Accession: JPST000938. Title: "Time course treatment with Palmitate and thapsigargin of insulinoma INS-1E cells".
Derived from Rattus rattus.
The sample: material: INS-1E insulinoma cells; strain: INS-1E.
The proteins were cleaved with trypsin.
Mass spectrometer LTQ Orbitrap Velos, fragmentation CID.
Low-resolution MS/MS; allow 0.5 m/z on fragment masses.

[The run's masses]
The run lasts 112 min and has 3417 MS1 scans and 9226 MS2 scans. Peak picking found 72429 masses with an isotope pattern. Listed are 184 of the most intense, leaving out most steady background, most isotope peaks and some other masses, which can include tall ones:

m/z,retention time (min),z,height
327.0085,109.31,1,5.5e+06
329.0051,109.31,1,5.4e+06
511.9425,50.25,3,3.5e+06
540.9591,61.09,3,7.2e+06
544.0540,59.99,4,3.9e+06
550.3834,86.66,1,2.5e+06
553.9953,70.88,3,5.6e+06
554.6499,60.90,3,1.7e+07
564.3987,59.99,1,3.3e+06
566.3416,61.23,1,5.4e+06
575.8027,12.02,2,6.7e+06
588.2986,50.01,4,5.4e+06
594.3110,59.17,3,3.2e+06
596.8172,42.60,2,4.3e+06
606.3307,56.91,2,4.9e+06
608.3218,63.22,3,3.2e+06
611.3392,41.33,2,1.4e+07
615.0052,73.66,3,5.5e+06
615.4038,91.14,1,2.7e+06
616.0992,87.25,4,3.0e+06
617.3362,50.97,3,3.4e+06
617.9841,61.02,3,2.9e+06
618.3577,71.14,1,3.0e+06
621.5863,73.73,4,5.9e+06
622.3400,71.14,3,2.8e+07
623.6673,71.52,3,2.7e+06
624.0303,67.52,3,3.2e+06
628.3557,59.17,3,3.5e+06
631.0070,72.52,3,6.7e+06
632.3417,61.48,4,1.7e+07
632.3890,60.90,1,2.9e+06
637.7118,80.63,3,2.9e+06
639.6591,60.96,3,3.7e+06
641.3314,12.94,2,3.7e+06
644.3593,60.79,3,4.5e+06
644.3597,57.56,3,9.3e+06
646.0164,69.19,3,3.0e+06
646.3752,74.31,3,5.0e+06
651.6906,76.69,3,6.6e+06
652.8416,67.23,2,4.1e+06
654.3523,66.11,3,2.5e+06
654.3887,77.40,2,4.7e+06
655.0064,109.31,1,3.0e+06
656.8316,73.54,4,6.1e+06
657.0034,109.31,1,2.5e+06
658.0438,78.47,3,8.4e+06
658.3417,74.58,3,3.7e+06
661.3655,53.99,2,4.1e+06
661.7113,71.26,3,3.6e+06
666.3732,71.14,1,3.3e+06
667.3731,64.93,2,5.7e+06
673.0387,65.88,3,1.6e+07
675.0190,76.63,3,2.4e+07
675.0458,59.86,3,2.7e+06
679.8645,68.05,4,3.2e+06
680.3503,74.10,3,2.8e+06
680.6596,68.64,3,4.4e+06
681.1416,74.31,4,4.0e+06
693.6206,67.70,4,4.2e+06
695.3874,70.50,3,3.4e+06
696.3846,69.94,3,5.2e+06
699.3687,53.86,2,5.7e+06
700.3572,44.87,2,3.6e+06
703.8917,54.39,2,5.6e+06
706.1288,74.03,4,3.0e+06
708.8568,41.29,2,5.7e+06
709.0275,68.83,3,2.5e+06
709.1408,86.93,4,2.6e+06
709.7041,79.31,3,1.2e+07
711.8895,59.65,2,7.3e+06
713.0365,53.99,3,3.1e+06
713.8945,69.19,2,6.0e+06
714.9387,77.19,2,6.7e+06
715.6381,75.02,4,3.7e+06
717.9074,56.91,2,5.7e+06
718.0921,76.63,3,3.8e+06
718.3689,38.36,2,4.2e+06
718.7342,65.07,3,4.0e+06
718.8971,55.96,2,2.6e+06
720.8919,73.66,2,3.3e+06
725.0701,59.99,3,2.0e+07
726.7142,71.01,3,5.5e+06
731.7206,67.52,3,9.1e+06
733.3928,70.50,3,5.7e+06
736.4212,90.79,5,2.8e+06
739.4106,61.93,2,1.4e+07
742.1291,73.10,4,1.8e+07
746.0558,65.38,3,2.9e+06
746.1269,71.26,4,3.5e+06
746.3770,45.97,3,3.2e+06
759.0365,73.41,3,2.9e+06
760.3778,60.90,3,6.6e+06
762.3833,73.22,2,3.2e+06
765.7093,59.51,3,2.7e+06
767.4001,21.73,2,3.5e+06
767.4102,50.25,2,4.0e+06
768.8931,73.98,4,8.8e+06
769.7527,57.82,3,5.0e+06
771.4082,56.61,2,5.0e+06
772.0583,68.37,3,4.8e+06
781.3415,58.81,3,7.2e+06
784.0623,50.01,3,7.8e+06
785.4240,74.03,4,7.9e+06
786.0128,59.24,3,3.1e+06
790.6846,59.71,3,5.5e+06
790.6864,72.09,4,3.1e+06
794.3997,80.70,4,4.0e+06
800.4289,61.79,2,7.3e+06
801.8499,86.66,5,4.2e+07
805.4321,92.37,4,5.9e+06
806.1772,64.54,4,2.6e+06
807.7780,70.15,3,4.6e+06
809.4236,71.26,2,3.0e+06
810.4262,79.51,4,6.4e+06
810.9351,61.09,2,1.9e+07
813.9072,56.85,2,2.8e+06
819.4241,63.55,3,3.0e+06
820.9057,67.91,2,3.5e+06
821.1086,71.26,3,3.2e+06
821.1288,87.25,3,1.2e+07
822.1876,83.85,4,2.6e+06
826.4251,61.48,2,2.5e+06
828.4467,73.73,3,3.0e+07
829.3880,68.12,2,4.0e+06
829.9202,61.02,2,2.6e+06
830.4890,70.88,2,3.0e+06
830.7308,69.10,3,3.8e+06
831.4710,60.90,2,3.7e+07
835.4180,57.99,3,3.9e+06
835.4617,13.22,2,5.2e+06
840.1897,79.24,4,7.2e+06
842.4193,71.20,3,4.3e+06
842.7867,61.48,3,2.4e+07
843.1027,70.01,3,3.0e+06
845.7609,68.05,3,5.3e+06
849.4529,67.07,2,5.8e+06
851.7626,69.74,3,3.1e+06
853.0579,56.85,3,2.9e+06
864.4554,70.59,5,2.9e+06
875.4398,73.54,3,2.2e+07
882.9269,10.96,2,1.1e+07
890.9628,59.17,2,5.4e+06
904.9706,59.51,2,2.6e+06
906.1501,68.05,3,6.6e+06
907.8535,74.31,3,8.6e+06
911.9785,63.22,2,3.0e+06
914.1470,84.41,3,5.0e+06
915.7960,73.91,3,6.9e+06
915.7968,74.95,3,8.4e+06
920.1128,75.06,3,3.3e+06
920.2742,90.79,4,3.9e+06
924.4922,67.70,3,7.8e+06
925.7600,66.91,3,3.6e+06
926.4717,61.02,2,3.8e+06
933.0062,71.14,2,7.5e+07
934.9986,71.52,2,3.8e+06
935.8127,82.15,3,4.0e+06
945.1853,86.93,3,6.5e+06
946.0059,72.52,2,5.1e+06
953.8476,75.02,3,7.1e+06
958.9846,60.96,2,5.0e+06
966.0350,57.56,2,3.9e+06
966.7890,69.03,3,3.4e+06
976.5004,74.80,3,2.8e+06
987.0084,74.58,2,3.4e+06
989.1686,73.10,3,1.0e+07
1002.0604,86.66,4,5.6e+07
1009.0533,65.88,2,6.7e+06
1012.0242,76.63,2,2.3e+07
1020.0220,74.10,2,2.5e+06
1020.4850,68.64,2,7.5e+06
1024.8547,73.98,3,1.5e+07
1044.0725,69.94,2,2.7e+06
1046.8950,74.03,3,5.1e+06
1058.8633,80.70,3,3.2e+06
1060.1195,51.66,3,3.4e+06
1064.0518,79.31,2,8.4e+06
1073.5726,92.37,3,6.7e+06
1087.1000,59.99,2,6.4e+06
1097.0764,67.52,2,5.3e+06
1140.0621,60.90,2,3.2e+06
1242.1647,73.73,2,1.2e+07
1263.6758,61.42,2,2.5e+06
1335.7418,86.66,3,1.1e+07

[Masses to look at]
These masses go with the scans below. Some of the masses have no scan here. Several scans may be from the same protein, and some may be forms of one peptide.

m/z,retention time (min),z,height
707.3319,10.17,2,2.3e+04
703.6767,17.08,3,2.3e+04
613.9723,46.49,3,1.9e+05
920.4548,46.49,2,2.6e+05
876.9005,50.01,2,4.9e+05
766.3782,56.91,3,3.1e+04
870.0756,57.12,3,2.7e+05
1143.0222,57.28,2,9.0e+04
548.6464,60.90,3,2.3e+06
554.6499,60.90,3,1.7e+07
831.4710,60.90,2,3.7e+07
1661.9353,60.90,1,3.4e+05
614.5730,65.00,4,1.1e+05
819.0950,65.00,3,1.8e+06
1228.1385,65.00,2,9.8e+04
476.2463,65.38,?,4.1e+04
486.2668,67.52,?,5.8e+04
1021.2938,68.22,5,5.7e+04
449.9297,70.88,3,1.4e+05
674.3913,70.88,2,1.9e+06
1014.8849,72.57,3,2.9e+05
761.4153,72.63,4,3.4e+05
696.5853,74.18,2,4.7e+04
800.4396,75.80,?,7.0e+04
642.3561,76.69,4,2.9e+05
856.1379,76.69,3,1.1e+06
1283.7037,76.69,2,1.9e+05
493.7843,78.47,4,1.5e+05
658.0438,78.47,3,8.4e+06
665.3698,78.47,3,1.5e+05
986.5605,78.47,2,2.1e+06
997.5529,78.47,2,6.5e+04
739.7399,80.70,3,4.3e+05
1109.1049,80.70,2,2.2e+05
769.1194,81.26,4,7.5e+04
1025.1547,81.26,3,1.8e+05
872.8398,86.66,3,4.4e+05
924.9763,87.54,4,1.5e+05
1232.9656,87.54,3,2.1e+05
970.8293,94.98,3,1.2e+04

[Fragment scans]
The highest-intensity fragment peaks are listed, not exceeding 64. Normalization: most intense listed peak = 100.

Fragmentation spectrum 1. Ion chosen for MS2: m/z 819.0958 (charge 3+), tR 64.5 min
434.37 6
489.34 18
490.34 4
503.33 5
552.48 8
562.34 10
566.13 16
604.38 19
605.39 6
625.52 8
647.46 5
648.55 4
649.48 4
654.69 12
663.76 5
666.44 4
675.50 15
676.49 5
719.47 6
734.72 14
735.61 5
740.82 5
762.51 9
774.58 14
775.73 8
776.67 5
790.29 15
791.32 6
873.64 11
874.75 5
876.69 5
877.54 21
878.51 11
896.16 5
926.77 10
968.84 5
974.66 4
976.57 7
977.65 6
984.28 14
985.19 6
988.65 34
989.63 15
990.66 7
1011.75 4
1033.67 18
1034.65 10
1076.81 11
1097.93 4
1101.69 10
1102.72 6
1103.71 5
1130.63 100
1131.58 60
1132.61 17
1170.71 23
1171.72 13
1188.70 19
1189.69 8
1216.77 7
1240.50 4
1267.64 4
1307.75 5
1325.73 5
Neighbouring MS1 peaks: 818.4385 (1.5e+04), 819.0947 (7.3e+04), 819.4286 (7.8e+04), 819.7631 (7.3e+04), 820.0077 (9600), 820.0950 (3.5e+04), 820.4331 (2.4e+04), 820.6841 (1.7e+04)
What it could be:
* (+304.21)-EQIVVDLSHPGVSADDQVSR (0.99)
Source protein: UDP-glucose 6-dehydrogenase (Ugdh, O70199, Rattus norvegicus)
Peaks accounted for:
434.37: b1
489.34: y4
490.34: y4 iso1
562.34: b2
566.13: y11^2+
604.38: y5
605.39: y5 iso1
625.52: y12-H2O^2+
647.46: a3
675.50: b3
676.49: b3 iso1
719.47: y6
734.72: y14^2+
774.58: b4
775.73: b4 iso1
790.29: b12^2+
873.64: b5
874.75: b5 iso1
877.54: y8
878.51: y8 iso1
926.77: b15^2+
976.57: y9
984.28: b16^2+
988.65: b6
989.63: b6 iso1
1011.75: y19^2+
1033.67: y10
1034.65: y10 iso1
1101.69: b7
1102.72: b7 iso1
1130.63: y11
1131.58: y11 iso1
1170.71: b8-H2O
1188.70: b8
1189.69: b8 iso1
1267.64: y12
1307.75: b9-H2O
1325.73: b9

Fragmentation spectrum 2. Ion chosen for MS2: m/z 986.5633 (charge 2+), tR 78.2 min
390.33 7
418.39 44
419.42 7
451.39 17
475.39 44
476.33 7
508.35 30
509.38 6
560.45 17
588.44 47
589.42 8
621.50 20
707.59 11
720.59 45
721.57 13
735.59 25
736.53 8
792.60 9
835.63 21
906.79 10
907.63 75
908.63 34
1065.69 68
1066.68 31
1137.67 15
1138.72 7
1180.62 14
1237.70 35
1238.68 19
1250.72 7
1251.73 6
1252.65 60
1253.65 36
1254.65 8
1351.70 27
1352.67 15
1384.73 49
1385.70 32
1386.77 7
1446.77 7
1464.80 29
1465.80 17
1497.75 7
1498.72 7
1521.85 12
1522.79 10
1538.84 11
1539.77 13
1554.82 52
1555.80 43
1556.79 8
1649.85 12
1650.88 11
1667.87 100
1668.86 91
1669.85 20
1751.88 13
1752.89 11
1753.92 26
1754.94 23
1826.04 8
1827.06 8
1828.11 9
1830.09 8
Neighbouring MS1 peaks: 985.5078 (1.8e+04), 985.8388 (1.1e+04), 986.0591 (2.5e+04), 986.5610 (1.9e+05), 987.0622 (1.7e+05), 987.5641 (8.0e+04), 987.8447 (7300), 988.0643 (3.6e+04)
What it could be:
* (+304.21)-LGIFGDTEDVLGK(+304.21) (0.99)
Source protein: Sarcoplasmic/endoplasmic reticulum calcium ATPase 3 (Atp2a3, P18596, Rattus norvegicus)
Peaks accounted for:
390.33: a1
418.39: b1
419.42: b1 iso1
451.39: y1
475.39: b2
476.33: b2 iso1
508.35: y2
509.38: y2 iso1
560.45: a3
588.44: b3
589.42: b3 iso1
621.50: y3
707.59: a4
720.59: y4
721.57: y4 iso1
735.59: b4
736.53: b4 iso1
792.60: b5
835.63: y5
907.63: b6
908.63: b6 iso1
1065.69: y7
1066.68: y7 iso1
1137.67: b8
1138.72: b8 iso1
1180.62: y8
1237.70: y9
1238.68: y9 iso1
1252.65: b9
1253.65: b9 iso1
1351.70: b10
1352.67: b10 iso1
1384.73: y10
1385.70: y10 iso1
1446.77: b11-H2O
1464.80: b11
1465.80: b11 iso1
1497.75: y11
1498.72: y11 iso1
1521.85: b12
1522.79: b12 iso1
1554.82: y12
1555.80: y12 iso1

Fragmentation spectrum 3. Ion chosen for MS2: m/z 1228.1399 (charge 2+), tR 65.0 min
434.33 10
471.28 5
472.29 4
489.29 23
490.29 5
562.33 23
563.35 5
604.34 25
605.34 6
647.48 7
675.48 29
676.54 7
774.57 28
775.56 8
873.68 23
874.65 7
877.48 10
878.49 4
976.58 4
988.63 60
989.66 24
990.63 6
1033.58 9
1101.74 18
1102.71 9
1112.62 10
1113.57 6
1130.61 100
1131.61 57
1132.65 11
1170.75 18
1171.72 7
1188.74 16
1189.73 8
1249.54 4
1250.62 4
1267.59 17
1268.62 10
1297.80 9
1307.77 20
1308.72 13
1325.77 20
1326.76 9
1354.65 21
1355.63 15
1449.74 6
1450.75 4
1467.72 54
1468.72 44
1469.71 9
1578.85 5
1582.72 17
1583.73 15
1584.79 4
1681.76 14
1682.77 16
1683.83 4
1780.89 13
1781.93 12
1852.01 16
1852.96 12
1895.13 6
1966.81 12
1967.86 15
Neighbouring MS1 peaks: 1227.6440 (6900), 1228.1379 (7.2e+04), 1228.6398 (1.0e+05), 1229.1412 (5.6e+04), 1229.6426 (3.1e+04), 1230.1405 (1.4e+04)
The same neutral mass as scan 1, in a different charge state and at about the same time. Recurring here: scan 1's b9, y4, y5, y8, y9, y10, y11 and y12.
What it could be:
* (+304.21)-EQIVVDLSHPGVSADDQVSR (0.99)
Source protein: UDP-glucose 6-dehydrogenase (Ugdh, O70199, Rattus norvegicus)
Peaks accounted for:
434.33: b1
471.28: y4-H2O
489.29: y4
490.29: y4 iso1
562.33: b2
563.35: b2 iso1
604.34: y5
605.34: y5 iso1
647.48: a3
675.48: b3
676.54: b3 iso1
774.57: b4
775.56: b4 iso1
873.68: b5
874.65: b5 iso1
877.48: y8
878.49: y8 iso1
976.58: y9
988.63: b6
989.66: b6 iso1
1033.58: y10
1101.74: b7
1102.71: b7 iso1
1112.62: y11-H2O
1130.61: y11
1131.61: y11 iso1
1170.75: b8-H2O
1188.74: b8
1189.73: b8 iso1
1249.54: y12-H2O
1250.62: y12-NH3
1267.59: y12
1268.62: y12 iso1
1297.80: a9
1307.77: b9-H2O
1325.77: b9
1326.76: b9 iso1
1354.65: y13
1355.63: y13 iso1
1449.74: y14-H2O
1467.72: y14
1468.72: y14 iso1
1578.85: b12
1582.72: y15
1583.73: y15 iso1
1681.76: y16
1682.77: y16 iso1
1780.89: y17
1781.93: y17 iso1
1852.01: b15
1852.96: b15 iso1

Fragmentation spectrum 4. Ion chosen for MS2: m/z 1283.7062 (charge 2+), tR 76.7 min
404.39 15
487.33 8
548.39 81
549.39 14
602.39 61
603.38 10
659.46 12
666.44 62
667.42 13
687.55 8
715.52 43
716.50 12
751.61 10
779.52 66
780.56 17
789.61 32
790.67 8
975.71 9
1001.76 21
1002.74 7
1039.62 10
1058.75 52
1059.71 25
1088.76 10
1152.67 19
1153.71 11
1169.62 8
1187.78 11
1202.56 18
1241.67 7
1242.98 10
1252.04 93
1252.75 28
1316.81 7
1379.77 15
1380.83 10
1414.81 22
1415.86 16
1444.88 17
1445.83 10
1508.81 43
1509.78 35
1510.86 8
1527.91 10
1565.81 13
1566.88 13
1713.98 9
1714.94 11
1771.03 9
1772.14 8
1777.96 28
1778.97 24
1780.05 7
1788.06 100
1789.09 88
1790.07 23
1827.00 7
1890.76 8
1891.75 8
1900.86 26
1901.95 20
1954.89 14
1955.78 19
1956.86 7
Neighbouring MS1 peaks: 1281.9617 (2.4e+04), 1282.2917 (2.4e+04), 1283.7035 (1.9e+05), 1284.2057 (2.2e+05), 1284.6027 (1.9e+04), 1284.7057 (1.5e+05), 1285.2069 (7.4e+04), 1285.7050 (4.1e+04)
What it could be:
* (+304.21)-VM(+15.99)DIPYLNLEGPDLQPK(+304.21) (0.99)
Source protein: Poly(A)-specific ribonuclease PARN (Parn, A0A8J8Y7Y5, Rattus norvegicus)
Peaks accounted for:
404.39: b1
548.39: y2
549.39: y2 iso1
659.46: y3-NH3
666.44: b3
667.42: b3 iso1
779.52: b4
780.56: b4 iso1
789.61: y4
790.67: y4 iso1
1001.76: y6
1002.74: y6 iso1
1039.62: b6
1058.75: y7
1059.71: y7 iso1
1152.67: b7
1153.71: b7 iso1
1169.62: y8-H2O
1187.78: y8
1379.77: b9
1380.83: b9 iso1
1414.81: y10
1415.86: y10 iso1
1508.81: b10
1509.78: b10 iso1
1527.91: y11
1565.81: b11
1566.88: b11 iso1
1771.03: y13-NH3
1772.14: y13-NH3 iso1
1777.96: b13
1778.97: b13 iso1
1788.06: y13
1789.09: y13 iso1

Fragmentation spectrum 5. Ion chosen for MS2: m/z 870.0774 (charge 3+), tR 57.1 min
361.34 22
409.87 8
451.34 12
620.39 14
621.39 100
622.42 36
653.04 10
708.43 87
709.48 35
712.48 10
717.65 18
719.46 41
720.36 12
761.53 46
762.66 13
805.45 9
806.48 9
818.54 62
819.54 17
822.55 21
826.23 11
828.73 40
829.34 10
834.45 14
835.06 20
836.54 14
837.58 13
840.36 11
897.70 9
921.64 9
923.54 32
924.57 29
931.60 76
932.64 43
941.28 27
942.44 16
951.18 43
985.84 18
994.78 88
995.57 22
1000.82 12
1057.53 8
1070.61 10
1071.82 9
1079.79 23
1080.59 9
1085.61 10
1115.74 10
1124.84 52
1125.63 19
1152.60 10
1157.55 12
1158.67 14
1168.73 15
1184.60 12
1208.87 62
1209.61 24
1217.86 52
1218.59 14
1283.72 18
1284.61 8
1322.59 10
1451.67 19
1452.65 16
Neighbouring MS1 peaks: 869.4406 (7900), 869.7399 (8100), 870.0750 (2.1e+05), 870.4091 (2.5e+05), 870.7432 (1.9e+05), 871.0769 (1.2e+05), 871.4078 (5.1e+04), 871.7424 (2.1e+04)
What it could be:
* (+304.21)-DAEVVLC(+57.02)GGTESM(+31.99)SQSPYSVR (0.40)
* another sequence or form (0.60)
Source protein: 3-ketoacyl-CoA thiolase, mitochondrial (Acaa2, P13437, Rattus norvegicus), if the peptide is right
Peaks accounted for:
361.34: y3
620.39: b3
621.39: y5
622.42: y5 iso1
708.43: y6
709.48: y6 iso1
719.46: b4
720.36: b4 iso1
818.54: b5
819.54: b5 iso1
834.45: b13-H2O^2+
836.54: y7
923.54: y8
931.60: b6
932.64: b6 iso1
951.18: b15^2+
994.78: b16^2+ or y18^2+
1115.74: b18-H2O^2+
1124.84: b18^2+
1208.87: b20-H2O^2+
1217.86: b20^2+

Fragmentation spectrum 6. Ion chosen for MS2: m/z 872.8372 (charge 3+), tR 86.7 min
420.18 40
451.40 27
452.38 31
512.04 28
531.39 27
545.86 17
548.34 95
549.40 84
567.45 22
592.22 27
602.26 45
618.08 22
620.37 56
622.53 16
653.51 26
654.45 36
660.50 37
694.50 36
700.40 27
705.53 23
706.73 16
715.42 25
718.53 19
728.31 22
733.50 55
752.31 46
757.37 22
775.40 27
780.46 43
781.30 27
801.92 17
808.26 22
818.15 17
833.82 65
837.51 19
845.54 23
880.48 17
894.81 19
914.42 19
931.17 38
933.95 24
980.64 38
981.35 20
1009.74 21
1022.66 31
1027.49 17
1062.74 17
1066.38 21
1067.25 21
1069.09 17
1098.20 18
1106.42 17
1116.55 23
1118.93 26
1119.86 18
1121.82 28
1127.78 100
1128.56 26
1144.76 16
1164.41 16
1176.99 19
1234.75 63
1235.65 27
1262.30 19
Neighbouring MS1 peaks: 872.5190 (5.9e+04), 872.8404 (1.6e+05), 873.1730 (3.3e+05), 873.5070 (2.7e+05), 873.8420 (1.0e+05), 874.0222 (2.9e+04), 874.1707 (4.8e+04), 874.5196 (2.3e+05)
What it could be: no reliable match

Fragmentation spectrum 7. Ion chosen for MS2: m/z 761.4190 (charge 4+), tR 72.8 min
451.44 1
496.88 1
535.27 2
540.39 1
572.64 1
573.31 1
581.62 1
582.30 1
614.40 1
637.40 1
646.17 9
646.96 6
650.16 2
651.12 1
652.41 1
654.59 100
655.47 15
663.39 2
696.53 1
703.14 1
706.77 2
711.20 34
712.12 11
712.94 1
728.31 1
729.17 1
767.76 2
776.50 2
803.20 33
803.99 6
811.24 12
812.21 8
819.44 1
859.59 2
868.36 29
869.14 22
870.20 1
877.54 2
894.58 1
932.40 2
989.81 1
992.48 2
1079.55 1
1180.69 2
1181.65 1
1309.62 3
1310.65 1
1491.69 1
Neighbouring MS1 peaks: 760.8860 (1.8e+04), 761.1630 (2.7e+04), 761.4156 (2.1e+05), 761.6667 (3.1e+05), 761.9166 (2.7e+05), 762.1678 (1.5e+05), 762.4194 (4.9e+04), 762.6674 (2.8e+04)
What it could be:
* (+304.21)-TEQLTDSTEISLLPPDIDRYK(+304.21) (0.99)
Source protein: Glycerol-3-phosphate dehydrogenase, mitochondrial (Gpd2, P35571, Rattus norvegicus)
Peaks accounted for:
654.59: y8^2+
711.20: y9^2+
803.20: b12-H2O^2+
811.24: y11^2+
868.36: b13^2+
992.48: b6
1309.62: b9
1310.65: b9 iso1

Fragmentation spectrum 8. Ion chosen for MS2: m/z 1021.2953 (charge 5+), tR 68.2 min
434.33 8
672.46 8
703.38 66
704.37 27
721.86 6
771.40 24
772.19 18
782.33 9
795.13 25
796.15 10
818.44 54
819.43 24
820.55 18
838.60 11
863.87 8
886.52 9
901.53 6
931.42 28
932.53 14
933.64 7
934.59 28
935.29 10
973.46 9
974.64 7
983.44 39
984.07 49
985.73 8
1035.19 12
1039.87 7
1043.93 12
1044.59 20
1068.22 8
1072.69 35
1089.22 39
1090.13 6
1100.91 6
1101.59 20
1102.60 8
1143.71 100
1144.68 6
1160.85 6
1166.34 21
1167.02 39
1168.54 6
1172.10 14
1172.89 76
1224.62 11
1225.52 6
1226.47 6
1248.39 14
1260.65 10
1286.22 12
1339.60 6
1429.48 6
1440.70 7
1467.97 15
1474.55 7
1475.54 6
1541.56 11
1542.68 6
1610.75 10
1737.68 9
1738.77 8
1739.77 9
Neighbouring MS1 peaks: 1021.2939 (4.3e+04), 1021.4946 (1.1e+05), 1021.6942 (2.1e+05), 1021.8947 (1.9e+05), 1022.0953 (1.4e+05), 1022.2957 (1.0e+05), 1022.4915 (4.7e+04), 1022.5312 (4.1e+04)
What it could be: no reliable match

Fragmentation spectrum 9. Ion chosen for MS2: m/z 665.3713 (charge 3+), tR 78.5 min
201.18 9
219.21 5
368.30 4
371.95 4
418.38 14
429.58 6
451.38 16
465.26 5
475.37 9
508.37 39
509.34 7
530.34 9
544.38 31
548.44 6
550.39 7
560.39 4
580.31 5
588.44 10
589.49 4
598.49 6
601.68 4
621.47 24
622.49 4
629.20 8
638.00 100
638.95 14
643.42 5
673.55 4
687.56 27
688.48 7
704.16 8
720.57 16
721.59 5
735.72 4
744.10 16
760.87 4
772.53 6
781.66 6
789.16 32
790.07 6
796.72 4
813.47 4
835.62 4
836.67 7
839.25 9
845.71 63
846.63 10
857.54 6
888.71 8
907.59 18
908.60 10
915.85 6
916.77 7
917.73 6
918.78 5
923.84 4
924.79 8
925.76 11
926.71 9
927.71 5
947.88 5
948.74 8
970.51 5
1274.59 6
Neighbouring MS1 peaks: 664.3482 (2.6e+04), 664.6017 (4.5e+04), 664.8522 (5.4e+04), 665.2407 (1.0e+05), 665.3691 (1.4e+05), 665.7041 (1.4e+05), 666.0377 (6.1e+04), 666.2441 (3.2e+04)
Against scan 2, this peptide measures about 21.98 Da heavier. The peaks in common include that scan's b2, b3, b6, y1, y2, y3, y4 and y5. Moved by the same mass: that scan's b9 to 1274.59.
What it could be:
* (+304.21)-LGIFGDTEDVLGK(+304.21) + a sodium ion in place of a proton (+21.982 Da) (site open) (0.90)
Source protein: Sarcoplasmic/endoplasmic reticulum calcium ATPase 3 (Atp2a3, P18596, Rattus norvegicus)
Peaks accounted for:
418.38: b1
451.38: y1
475.37: b2
508.37: y2
509.34: y2 iso1
544.38: y7^2+
560.39: a3
580.31: b8^2+
588.44: b3
589.49: b3 iso1
621.47: y3
622.49: y3 iso1
638.00: b9^2+
687.56: b10^2+
704.16: y10^2+
720.57: y4
721.59: y4 iso1
744.10: b11^2+
772.53: b12^2+
789.16: y12^2+
835.62: y5
907.59: b6
908.60: b6 iso1
1274.59: b9

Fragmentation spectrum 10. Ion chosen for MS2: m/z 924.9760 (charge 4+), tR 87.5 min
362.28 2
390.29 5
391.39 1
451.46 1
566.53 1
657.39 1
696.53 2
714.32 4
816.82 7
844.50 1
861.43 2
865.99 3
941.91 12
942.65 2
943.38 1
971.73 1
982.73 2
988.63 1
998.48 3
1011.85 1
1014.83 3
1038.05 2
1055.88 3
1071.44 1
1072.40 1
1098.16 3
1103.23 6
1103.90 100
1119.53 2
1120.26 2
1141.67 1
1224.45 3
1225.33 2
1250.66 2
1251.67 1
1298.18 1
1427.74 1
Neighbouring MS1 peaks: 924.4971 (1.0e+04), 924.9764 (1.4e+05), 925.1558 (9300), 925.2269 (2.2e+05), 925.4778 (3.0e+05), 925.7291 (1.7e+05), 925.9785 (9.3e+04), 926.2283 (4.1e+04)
What it could be:
* (+42.01)-SFIPVAEDSDFPIQNLPYGVFSTQSNPK(+304.21)PR (0.90)
Source protein: Fumarylacetoacetase (Fah, P25093, Rattus norvegicus)
Peaks accounted for:
390.29: b3
391.39: b3 iso1
816.82: y19^3+
941.91: y14^2+
998.48: y15^2+
1224.45: y19^2+
1250.66: b11
1251.67: b11 iso1

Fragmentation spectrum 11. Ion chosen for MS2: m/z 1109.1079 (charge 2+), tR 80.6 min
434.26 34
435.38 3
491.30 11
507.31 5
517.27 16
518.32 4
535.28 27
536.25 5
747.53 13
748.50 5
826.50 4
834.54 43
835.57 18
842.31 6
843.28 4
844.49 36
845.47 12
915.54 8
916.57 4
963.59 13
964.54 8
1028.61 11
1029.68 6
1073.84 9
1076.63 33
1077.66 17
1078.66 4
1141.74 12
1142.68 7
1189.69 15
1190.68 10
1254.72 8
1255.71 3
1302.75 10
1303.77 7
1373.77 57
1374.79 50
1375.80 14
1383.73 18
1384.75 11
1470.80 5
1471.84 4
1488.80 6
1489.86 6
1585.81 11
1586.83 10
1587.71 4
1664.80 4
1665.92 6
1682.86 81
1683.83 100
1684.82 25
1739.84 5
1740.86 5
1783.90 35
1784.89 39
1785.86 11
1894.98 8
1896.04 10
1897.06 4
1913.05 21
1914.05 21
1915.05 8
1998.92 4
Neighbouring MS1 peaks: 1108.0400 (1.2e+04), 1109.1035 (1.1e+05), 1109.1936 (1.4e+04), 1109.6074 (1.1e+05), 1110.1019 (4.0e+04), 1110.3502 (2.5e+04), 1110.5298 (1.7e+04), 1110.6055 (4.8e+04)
What it could be:
* (+304.21)-ETPPDALILESPFTNIR (0.99)
Source protein: Lysophosphatidylserine lipase ABHD12 (Abhd12, Q6AYT7, Rattus norvegicus)
Peaks accounted for:
434.26: b1
435.38: b1 iso1
507.31: a2
517.27: b2-H2O
518.32: b2-H2O iso1
535.28: b2
536.25: b2 iso1
747.53: y6
748.50: y6 iso1
826.50: b5-H2O
834.54: y7
835.57: y7 iso1
842.31: y15^2+
844.49: b5
845.47: b5 iso1
915.54: b6
916.57: b6 iso1
963.59: y8
964.54: y8 iso1
1028.61: b7
1029.68: b7 iso1
1076.63: y9
1077.66: y9 iso1
1141.74: b8
1142.68: b8 iso1
1189.69: y10
1190.68: y10 iso1
1254.72: b9
1255.71: b9 iso1
1302.75: y11
1303.77: y11 iso1
1373.77: y12
1374.79: y12 iso1
1383.73: b10
1384.75: b10 iso1
1488.80: y13
1489.86: y13 iso1
1585.81: y14
1586.83: y14 iso1
1664.80: y15-H2O
1665.92: y15-NH3
1682.86: y15
1683.83: y15 iso1
1783.90: y16
1784.89: y16 iso1
1913.05: b15-NH3
1914.05: b15-NH3 iso1

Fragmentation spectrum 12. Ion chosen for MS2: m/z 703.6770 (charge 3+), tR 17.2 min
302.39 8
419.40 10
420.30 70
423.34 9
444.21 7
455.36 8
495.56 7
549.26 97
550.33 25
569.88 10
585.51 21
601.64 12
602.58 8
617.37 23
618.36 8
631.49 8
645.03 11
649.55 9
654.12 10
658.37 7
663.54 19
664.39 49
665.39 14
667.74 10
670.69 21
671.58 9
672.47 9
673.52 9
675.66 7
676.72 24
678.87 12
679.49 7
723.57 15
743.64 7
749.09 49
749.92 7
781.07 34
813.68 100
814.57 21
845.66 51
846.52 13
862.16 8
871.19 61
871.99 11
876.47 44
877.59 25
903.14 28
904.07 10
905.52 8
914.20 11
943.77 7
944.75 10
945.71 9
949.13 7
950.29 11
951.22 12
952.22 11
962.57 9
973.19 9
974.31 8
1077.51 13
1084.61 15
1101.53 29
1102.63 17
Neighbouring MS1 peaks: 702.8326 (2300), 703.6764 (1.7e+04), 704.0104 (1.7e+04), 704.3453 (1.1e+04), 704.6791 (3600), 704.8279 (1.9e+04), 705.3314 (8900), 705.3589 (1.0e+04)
What it could be:
* (+304.21)-DGM(+15.99)ERVPQPDDSTSVR (0.99)
Source protein: Protein O-glucosyltransferase 3 (Poglut3, Q566E5, Rattus norvegicus)
Peaks accounted for:
420.30: b1
444.21: y4-H2O
455.36: b5^2+
549.26: y5
550.33: y5 iso1
617.37: b8^2+
664.39: y6
665.39: y6 iso1
678.87: y12^2+
723.57: b10^2+
743.64: y13^2+
781.07: b11^2+
845.66: y15^2+
876.47: y8
877.59: y8 iso1
1101.53: y10
1102.63: y10 iso1

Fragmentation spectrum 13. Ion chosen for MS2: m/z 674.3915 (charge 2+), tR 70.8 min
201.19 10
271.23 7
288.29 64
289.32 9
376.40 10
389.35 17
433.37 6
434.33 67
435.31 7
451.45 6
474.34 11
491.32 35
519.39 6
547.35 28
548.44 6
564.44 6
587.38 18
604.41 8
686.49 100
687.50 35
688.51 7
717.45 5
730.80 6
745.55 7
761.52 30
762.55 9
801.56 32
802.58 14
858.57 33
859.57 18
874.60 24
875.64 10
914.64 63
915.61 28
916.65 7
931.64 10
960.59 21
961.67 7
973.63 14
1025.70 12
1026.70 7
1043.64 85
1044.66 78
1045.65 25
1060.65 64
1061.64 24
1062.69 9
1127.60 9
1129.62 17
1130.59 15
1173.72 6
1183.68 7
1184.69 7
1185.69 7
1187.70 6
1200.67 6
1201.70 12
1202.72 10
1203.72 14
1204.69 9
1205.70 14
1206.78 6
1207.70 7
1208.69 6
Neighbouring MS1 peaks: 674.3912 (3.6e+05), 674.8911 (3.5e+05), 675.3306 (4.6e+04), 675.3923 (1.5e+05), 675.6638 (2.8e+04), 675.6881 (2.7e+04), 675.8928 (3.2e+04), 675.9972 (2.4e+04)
What it could be:
* (+304.21)-ELDVLGELR (0.99)
Source protein: Golgin B1 (Golgb1, G3V6A8, Rattus norvegicus)
Peaks accounted for:
271.23: y2-NH3
288.29: y2
434.33: b1
435.31: b1 iso1
474.34: y4
519.39: a2
547.35: b2
548.44: b2 iso1
587.38: y5
686.49: y6
687.50: y6 iso1
761.52: b4
762.55: b4 iso1
801.56: y7
802.58: y7 iso1
874.60: b5
875.64: b5 iso1
914.64: y8
915.61: y8 iso1
931.64: b6
1060.65: b7
1061.64: b7 iso1
1173.72: b8

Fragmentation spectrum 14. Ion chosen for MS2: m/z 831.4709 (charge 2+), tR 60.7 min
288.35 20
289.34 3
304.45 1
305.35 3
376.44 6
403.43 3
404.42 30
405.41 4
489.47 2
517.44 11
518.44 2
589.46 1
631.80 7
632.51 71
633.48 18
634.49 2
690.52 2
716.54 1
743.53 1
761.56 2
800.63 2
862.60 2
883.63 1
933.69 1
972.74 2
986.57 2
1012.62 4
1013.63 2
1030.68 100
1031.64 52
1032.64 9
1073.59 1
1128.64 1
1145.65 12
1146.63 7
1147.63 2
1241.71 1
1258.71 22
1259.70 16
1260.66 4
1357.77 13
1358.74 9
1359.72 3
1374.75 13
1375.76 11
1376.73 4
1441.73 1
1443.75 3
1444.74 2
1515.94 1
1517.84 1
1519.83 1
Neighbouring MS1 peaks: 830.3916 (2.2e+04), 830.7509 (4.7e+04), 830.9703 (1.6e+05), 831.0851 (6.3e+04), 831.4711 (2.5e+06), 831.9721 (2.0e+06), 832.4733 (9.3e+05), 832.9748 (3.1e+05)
What it could be:
* (+304.21)-VIDPATATSVDLR (0.99)
Source protein: T-complex protein 1 subunit delta (Cct4, Q7TPB1, Rattus norvegicus)
Peaks accounted for:
288.35: y2
376.44: a1
403.43: y3
404.42: b1
405.41: b1 iso1
489.47: a2
517.44: b2
518.44: b2 iso1
589.46: y5
632.51: b3
633.48: b3 iso1
743.53: y7-H2O
761.56: y7
883.63: b6-H2O
1012.62: y10-H2O
1030.68: y10
1031.64: y10 iso1
1145.65: y11
1146.63: y11 iso1
1258.71: y12
1259.70: y12 iso1
1357.77: b11-NH3
1358.74: b11-NH3 iso1
1374.75: b11
1375.76: b11 iso1

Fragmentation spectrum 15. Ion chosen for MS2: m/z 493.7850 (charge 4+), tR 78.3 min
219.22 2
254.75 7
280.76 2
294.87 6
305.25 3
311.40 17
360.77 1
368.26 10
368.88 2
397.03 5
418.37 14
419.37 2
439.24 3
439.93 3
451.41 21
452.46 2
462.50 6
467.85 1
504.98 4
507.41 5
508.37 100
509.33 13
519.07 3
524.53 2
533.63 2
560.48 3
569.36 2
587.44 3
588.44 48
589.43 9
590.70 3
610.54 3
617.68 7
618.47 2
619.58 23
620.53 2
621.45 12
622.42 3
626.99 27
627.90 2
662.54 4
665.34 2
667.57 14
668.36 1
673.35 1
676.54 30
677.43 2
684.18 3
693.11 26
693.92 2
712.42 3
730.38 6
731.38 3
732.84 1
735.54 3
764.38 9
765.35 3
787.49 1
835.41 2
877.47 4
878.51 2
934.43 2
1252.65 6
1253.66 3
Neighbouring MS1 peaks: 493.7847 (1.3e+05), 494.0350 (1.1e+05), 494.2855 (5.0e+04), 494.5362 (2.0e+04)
The same neutral mass as scan 2, at another charge and at about the same time. Recurring here: scan 2's b1, b3, b4, b9, y1, y2 and y3.
What it could be:
* (+304.21)-LGIFGDTEDVLGK(+304.21) (0.99)
Source protein: Sarcoplasmic/endoplasmic reticulum calcium ATPase 3 (Atp2a3, P18596, Rattus norvegicus)
Peaks accounted for:
254.75: y2^2+
311.40: y3^2+
368.26: b4^2+
418.37: b1
419.37: b1 iso1
451.41: y1
452.46: y1 iso1
504.98: b7^2+
508.37: y2
509.33: y2 iso1
588.44: b3
589.43: b3 iso1
619.58: y9^2+
621.45: y3
622.42: y3 iso1
626.99: b9^2+
667.57: b10-H2O^2+
676.54: b10^2+
693.11: y10^2+
735.54: b4
1252.65: b9
1253.66: b9 iso1

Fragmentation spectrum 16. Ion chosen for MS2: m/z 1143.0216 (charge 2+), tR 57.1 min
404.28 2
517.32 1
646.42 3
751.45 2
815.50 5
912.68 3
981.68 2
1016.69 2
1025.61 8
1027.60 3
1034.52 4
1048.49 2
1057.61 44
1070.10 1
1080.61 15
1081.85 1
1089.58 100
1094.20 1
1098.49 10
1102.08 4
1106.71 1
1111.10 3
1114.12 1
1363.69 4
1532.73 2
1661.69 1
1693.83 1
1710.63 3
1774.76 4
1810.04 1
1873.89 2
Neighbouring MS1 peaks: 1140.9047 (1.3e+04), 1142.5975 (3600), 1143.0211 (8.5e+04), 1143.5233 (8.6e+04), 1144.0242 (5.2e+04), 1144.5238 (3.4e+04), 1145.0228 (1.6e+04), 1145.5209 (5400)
What it could be:
* (+304.21)-VLESTM(+31.99)VC(+57.02)VDNSEYM(+15.99)R (0.40)
* another sequence or form (0.60)
Source protein: 26S proteasome non-ATPase regulatory subunit 4 (Psmd4, A6K2U1, Rattus norvegicus), if the peptide is right
Peaks accounted for:
404.28: b1
517.32: b2
646.42: b3
815.50: y6

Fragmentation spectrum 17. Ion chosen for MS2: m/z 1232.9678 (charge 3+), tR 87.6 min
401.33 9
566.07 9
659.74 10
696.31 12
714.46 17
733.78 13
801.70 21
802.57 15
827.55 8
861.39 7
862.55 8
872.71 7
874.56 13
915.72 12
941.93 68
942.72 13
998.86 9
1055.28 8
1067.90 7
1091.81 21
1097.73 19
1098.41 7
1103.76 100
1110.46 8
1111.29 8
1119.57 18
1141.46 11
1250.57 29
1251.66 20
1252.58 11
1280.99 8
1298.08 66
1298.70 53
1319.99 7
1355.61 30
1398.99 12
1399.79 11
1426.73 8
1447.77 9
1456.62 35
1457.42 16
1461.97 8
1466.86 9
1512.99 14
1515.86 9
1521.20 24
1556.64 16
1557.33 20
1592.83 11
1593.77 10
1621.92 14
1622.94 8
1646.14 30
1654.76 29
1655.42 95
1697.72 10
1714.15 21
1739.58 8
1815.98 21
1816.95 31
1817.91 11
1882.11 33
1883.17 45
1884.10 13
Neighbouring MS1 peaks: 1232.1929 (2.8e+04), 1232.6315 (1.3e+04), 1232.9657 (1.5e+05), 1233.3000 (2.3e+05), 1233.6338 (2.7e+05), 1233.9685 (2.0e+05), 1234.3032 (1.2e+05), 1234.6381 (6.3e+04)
What it could be:
* (+42.01)-SFIPVAEDSDFPIQNLPYGVFSTQSNPK(+304.21)PR (0.99)
Source protein: Fumarylacetoacetase (Fah, P25093, Rattus norvegicus)
Peaks accounted for:
401.33: y4^2+
566.07: y7^2+
733.78: y10^2+
801.70: y4
915.72: y5
941.93: y14^2+
1055.28: y16^2+
1119.57: y17^2+
1250.57: b11
1251.66: b11 iso1
1298.08: y20^2+
1355.61: y21^2+
1398.99: y22^2+
1456.62: y23^2+
1521.20: y24^2+
1556.64: y25^2+
1621.92: y12
1622.94: y12 iso1
1654.76: y27^2+
1815.98: b16
1882.11: y14
1883.17: y14 iso1

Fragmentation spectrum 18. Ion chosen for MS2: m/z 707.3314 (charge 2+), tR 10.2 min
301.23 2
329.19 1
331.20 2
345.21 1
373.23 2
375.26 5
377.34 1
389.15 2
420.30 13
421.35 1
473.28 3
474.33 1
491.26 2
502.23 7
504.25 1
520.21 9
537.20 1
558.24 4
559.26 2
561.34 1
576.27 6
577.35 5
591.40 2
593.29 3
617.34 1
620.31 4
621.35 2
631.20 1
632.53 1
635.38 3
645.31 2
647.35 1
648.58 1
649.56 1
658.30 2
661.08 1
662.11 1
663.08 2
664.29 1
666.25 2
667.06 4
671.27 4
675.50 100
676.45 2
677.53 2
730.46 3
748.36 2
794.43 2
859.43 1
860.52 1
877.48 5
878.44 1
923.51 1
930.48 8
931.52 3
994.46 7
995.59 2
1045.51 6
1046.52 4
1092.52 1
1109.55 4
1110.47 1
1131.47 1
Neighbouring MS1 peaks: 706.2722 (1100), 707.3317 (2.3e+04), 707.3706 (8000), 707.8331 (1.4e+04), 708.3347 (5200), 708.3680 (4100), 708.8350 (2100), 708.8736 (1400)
What it could be:
* (+304.21)-DAEQESQM(+15.99)R (0.99)
Source protein: Guided entry of tail-anchored proteins factor 1 (Get1, Q6P6S5, Rattus norvegicus)
Peaks accounted for:
420.30: b1
421.35: b1 iso1
473.28: b2-H2O
474.33: b2-H2O iso1
491.26: b2
520.21: y4-NH3
620.31: b3
621.35: b3 iso1
666.25: y5
730.46: b4-H2O
748.36: b4
877.48: b5
878.44: b5 iso1
994.46: y8
995.59: y8 iso1

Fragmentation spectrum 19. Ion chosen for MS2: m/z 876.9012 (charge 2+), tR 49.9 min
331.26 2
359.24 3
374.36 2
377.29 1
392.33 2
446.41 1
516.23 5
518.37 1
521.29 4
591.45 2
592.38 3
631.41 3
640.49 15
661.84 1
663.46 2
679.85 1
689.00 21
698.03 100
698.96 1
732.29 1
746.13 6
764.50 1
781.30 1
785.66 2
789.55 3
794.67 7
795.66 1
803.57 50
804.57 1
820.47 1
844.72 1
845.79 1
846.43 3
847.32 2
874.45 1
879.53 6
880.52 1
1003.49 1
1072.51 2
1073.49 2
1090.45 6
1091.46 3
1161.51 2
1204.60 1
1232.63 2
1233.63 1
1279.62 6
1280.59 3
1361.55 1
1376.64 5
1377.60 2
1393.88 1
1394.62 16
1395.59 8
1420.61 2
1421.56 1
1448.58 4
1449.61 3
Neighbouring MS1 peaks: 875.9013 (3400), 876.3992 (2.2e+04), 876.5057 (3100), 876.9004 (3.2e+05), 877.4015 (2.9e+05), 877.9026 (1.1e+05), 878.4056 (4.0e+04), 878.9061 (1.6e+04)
What it could be: not identified

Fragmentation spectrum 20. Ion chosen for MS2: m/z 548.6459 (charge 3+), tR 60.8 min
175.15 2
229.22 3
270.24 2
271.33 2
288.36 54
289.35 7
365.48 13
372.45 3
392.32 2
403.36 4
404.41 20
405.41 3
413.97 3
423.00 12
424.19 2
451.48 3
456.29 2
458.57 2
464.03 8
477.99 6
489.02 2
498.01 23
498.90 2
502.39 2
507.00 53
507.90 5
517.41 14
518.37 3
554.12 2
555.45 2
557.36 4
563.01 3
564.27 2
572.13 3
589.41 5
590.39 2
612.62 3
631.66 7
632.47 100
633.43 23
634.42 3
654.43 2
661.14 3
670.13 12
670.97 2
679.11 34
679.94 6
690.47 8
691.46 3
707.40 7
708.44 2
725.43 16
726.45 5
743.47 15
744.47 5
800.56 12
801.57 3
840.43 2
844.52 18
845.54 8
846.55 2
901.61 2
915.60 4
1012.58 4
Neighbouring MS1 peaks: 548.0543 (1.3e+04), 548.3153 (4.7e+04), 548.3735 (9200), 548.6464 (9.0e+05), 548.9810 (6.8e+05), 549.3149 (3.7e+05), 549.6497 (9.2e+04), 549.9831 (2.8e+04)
Against scan 14, this peptide measures about 18.01 Da lighter. Shared peaks include that scan's b1, b2, b3, y2, y3 and y5. Moved by the same mass: that scan's y7 to 743.47, y10 to 1012.58.
What it could be:
* (+304.21)-VIDPATAT(-18.01)SVDLR (0.65)
* (+304.21)-VIDPATATS(-18.01)VDLR (0.05)
* another sequence or form (0.30)
Localization is not certain.
Source protein: T-complex protein 1 subunit delta (Cct4, Q7TPB1, Rattus norvegicus), if the peptide is right
Peaks accounted for, assuming the first:
175.15: y1
288.36: y2
365.48: b4^2+
372.45: y7^2+
403.36: y3
404.41: b1
405.41: b1 iso1
423.00: y8^2+
451.48: b6^2+
498.01: y10-H2O^2+
502.39: y4
507.00: y10^2+
517.41: b2
518.37: b2 iso1
564.27: y11^2+
589.41: y5
590.39: y5 iso1
632.47: b3
633.43: b3 iso1
670.13: b11-H2O^2+
679.11: b11^2+
725.43: y7-H2O
726.45: y7-H2O iso1
743.47: y7
744.47: y7 iso1
800.56: b5
801.57: b5 iso1
844.52: y8
845.54: y8 iso1
901.61: b6
915.60: y9
1012.58: y10

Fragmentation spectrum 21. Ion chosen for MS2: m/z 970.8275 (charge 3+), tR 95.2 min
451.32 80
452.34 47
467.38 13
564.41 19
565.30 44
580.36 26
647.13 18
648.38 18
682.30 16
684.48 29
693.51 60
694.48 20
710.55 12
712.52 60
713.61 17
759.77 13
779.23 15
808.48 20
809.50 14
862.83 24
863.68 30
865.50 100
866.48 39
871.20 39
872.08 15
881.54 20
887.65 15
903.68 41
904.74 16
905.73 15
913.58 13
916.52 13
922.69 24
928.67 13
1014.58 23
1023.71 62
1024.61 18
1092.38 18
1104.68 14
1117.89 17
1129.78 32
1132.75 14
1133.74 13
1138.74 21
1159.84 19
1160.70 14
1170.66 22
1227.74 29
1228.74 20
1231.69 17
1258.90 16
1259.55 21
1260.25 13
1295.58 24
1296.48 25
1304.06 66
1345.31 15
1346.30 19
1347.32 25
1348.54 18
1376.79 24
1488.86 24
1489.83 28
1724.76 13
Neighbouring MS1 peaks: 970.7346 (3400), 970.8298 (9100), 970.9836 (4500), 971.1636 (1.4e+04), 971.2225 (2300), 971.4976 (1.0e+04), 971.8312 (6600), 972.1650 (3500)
What it could be: no peptide assigned

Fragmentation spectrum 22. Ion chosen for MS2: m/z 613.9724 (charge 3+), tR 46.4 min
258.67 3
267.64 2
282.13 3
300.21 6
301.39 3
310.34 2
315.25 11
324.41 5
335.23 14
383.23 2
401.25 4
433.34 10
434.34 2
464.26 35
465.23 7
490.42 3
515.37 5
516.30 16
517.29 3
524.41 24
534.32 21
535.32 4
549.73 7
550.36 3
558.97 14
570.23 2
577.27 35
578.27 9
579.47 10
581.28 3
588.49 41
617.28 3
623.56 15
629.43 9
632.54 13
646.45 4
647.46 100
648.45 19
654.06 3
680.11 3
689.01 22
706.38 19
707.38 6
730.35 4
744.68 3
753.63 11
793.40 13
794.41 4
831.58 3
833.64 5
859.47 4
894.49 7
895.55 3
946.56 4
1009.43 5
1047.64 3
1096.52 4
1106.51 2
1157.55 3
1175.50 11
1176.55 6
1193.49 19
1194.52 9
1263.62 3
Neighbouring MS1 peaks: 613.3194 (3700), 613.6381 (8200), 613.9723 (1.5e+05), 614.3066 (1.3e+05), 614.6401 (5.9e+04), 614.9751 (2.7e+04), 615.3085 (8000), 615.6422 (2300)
What it could be:
* (+304.21)-QTLPSDTSELEC(+57.02)R (0.99)
Source protein: Wiskott-Aldrich syndrome protein family member (Wasf2, Q5FWU0, Rattus norvegicus)
Peaks accounted for:
335.23: y2
433.34: b1
434.34: b1 iso1
464.26: y3
465.23: y3 iso1
515.37: b7-H2O^2+
516.30: b2-H2O
524.41: b7^2+
534.32: b2
535.32: b2 iso1
558.97: b8-H2O^2+
577.27: y4
578.27: y4 iso1
588.49: y10-H2O^2+
623.56: b9-H2O^2+
629.43: b3-H2O
632.54: b9^2+
647.46: b3
648.45: b3 iso1
654.06: y11^2+
689.01: b10^2+
706.38: y5
707.38: y5 iso1
753.63: b11^2+
793.40: y6
794.41: y6 iso1
831.58: b5
833.64: b12^2+
894.49: y7
895.55: y7 iso1
946.56: b6
1009.43: y8
1047.64: b7
1096.52: y9
1175.50: y10-H2O
1193.49: y10
1194.52: y10 iso1
1263.62: b9

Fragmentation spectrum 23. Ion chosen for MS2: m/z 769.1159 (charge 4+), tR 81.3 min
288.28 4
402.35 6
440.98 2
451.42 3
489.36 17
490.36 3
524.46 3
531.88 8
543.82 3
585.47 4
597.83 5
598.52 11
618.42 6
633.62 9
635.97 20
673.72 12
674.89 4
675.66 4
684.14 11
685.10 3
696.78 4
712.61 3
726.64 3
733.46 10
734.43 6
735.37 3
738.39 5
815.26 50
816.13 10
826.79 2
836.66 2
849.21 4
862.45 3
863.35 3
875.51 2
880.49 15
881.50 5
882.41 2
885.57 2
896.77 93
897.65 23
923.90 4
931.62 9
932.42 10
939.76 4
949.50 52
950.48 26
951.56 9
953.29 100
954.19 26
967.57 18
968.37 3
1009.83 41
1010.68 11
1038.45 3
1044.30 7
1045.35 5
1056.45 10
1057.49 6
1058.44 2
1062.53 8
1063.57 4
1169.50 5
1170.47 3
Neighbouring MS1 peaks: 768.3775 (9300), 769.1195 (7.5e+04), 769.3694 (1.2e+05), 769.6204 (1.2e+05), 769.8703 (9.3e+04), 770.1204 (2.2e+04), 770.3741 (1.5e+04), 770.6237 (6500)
What it could be:
* (+304.21)-QITREDFATFDYILC(+57.02)M(+31.99)DESNLR (0.90)
Source protein: Low molecular weight phosphotyrosine protein phosphatase (Acp1, P41498, Rattus norvegicus)
Peaks accounted for:
288.28: y2
402.35: y3
489.36: y4
490.36: y4 iso1
524.46: b6^2+
618.42: y5
633.62: b8^2+
684.14: b9^2+
733.46: y6
734.43: y6 iso1
815.26: b11^2+
896.77: b12^2+
931.62: y15-H2O^2+
953.29: b13^2+
1009.83: b14^2+
1038.45: y8-H2O
1056.45: y8
1057.49: y8 iso1
1169.50: y9
1170.47: y9 iso1

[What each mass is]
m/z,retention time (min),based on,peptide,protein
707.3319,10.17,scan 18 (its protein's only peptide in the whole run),(+304.21)-DAEQESQM(+15.99)R,Get1 (rests on one peptide)
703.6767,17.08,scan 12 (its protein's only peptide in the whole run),(+304.21)-DGM(+15.99)ERVPQPDDSTSVR,Poglut3 (rests on one peptide)
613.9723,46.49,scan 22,(+304.21)-QTLPSDTSELEC(+57.02)R,Wasf2
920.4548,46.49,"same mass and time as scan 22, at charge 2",(+304.21)-QTLPSDTSELEC(+57.02)R,Wasf2
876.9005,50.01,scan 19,unknown,-
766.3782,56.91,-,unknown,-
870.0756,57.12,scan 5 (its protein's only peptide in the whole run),(+304.21)-DAEVVLC(+57.02)GGTESM(+31.99)SQSPYSVR (only a guess),"Acaa2, if the peptide is right (rests on one peptide)"
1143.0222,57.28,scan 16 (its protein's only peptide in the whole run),(+304.21)-VLESTM(+31.99)VC(+57.02)VDNSEYM(+15.99)R (only a guess),"Psmd4, if the peptide is right (rests on one peptide)"
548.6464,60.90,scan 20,(+304.21)-VIDPATAT(-18.01)SVDLR (uncertain),"Cct4, if the peptide is right"
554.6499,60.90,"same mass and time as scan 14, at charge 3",(+304.21)-VIDPATATSVDLR,Cct4
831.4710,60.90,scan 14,(+304.21)-VIDPATATSVDLR,Cct4
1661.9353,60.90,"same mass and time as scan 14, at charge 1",(+304.21)-VIDPATATSVDLR,Cct4
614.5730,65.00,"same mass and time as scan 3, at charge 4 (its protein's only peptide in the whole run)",(+304.21)-EQIVVDLSHPGVSADDQVSR,Ugdh (rests on one peptide)
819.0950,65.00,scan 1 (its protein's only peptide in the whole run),(+304.21)-EQIVVDLSHPGVSADDQVSR,Ugdh (rests on one peptide)
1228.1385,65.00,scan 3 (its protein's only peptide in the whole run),(+304.21)-EQIVVDLSHPGVSADDQVSR,Ugdh (rests on one peptide)
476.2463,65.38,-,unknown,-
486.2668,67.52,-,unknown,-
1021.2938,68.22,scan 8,unknown,-
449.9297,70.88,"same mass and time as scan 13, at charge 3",(+304.21)-ELDVLGELR,Golgb1
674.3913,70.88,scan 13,(+304.21)-ELDVLGELR,Golgb1
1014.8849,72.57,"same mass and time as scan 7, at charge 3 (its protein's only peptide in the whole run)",(+304.21)-TEQLTDSTEISLLPPDIDRYK(+304.21),Gpd2 (rests on one peptide)
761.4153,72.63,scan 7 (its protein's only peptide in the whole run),(+304.21)-TEQLTDSTEISLLPPDIDRYK(+304.21),Gpd2 (rests on one peptide)
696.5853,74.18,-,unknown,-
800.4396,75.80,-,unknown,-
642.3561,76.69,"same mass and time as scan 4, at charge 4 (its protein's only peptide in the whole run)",(+304.21)-VM(+15.99)DIPYLNLEGPDLQPK(+304.21),Parn (rests on one peptide)
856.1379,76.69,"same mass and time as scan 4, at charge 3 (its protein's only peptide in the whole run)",(+304.21)-VM(+15.99)DIPYLNLEGPDLQPK(+304.21),Parn (rests on one peptide)
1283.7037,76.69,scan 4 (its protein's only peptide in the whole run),(+304.21)-VM(+15.99)DIPYLNLEGPDLQPK(+304.21),Parn (rests on one peptide)
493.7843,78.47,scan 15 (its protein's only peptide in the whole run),(+304.21)-LGIFGDTEDVLGK(+304.21),Atp2a3 (rests on one peptide)
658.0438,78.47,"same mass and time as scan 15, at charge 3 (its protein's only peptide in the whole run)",(+304.21)-LGIFGDTEDVLGK(+304.21),Atp2a3 (rests on one peptide)
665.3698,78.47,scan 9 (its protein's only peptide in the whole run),(+304.21)-LGIFGDTEDVLGK(+304.21) with a sodium ion in place of a proton (+21.982 Da); the site is not settled,Atp2a3 (rests on one peptide)
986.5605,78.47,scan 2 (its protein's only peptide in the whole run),(+304.21)-LGIFGDTEDVLGK(+304.21),Atp2a3 (rests on one peptide)
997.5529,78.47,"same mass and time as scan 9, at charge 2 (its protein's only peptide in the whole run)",(+304.21)-LGIFGDTEDVLGK(+304.21) with a sodium ion in place of a proton (+21.982 Da) (unlocalised),Atp2a3 (rests on one peptide)
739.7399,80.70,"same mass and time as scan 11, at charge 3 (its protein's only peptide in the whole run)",(+304.21)-ETPPDALILESPFTNIR,Abhd12 (rests on one peptide)
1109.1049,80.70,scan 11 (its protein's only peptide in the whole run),(+304.21)-ETPPDALILESPFTNIR,Abhd12 (rests on one peptide)
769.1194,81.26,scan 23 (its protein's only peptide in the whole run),(+304.21)-QITREDFATFDYILC(+57.02)M(+31.99)DESNLR,Acp1 (rests on one peptide)
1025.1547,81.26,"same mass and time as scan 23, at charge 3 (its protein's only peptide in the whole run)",(+304.21)-QITREDFATFDYILC(+57.02)M(+31.99)DESNLR,Acp1 (rests on one peptide)
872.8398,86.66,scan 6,unknown,-
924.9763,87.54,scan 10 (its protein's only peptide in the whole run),(+42.01)-SFIPVAEDSDFPIQNLPYGVFSTQSNPK(+304.21)PR,Fah (rests on one peptide)
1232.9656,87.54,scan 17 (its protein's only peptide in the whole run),(+42.01)-SFIPVAEDSDFPIQNLPYGVFSTQSNPK(+304.21)PR,Fah (rests on one peptide)
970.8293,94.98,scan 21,unknown,-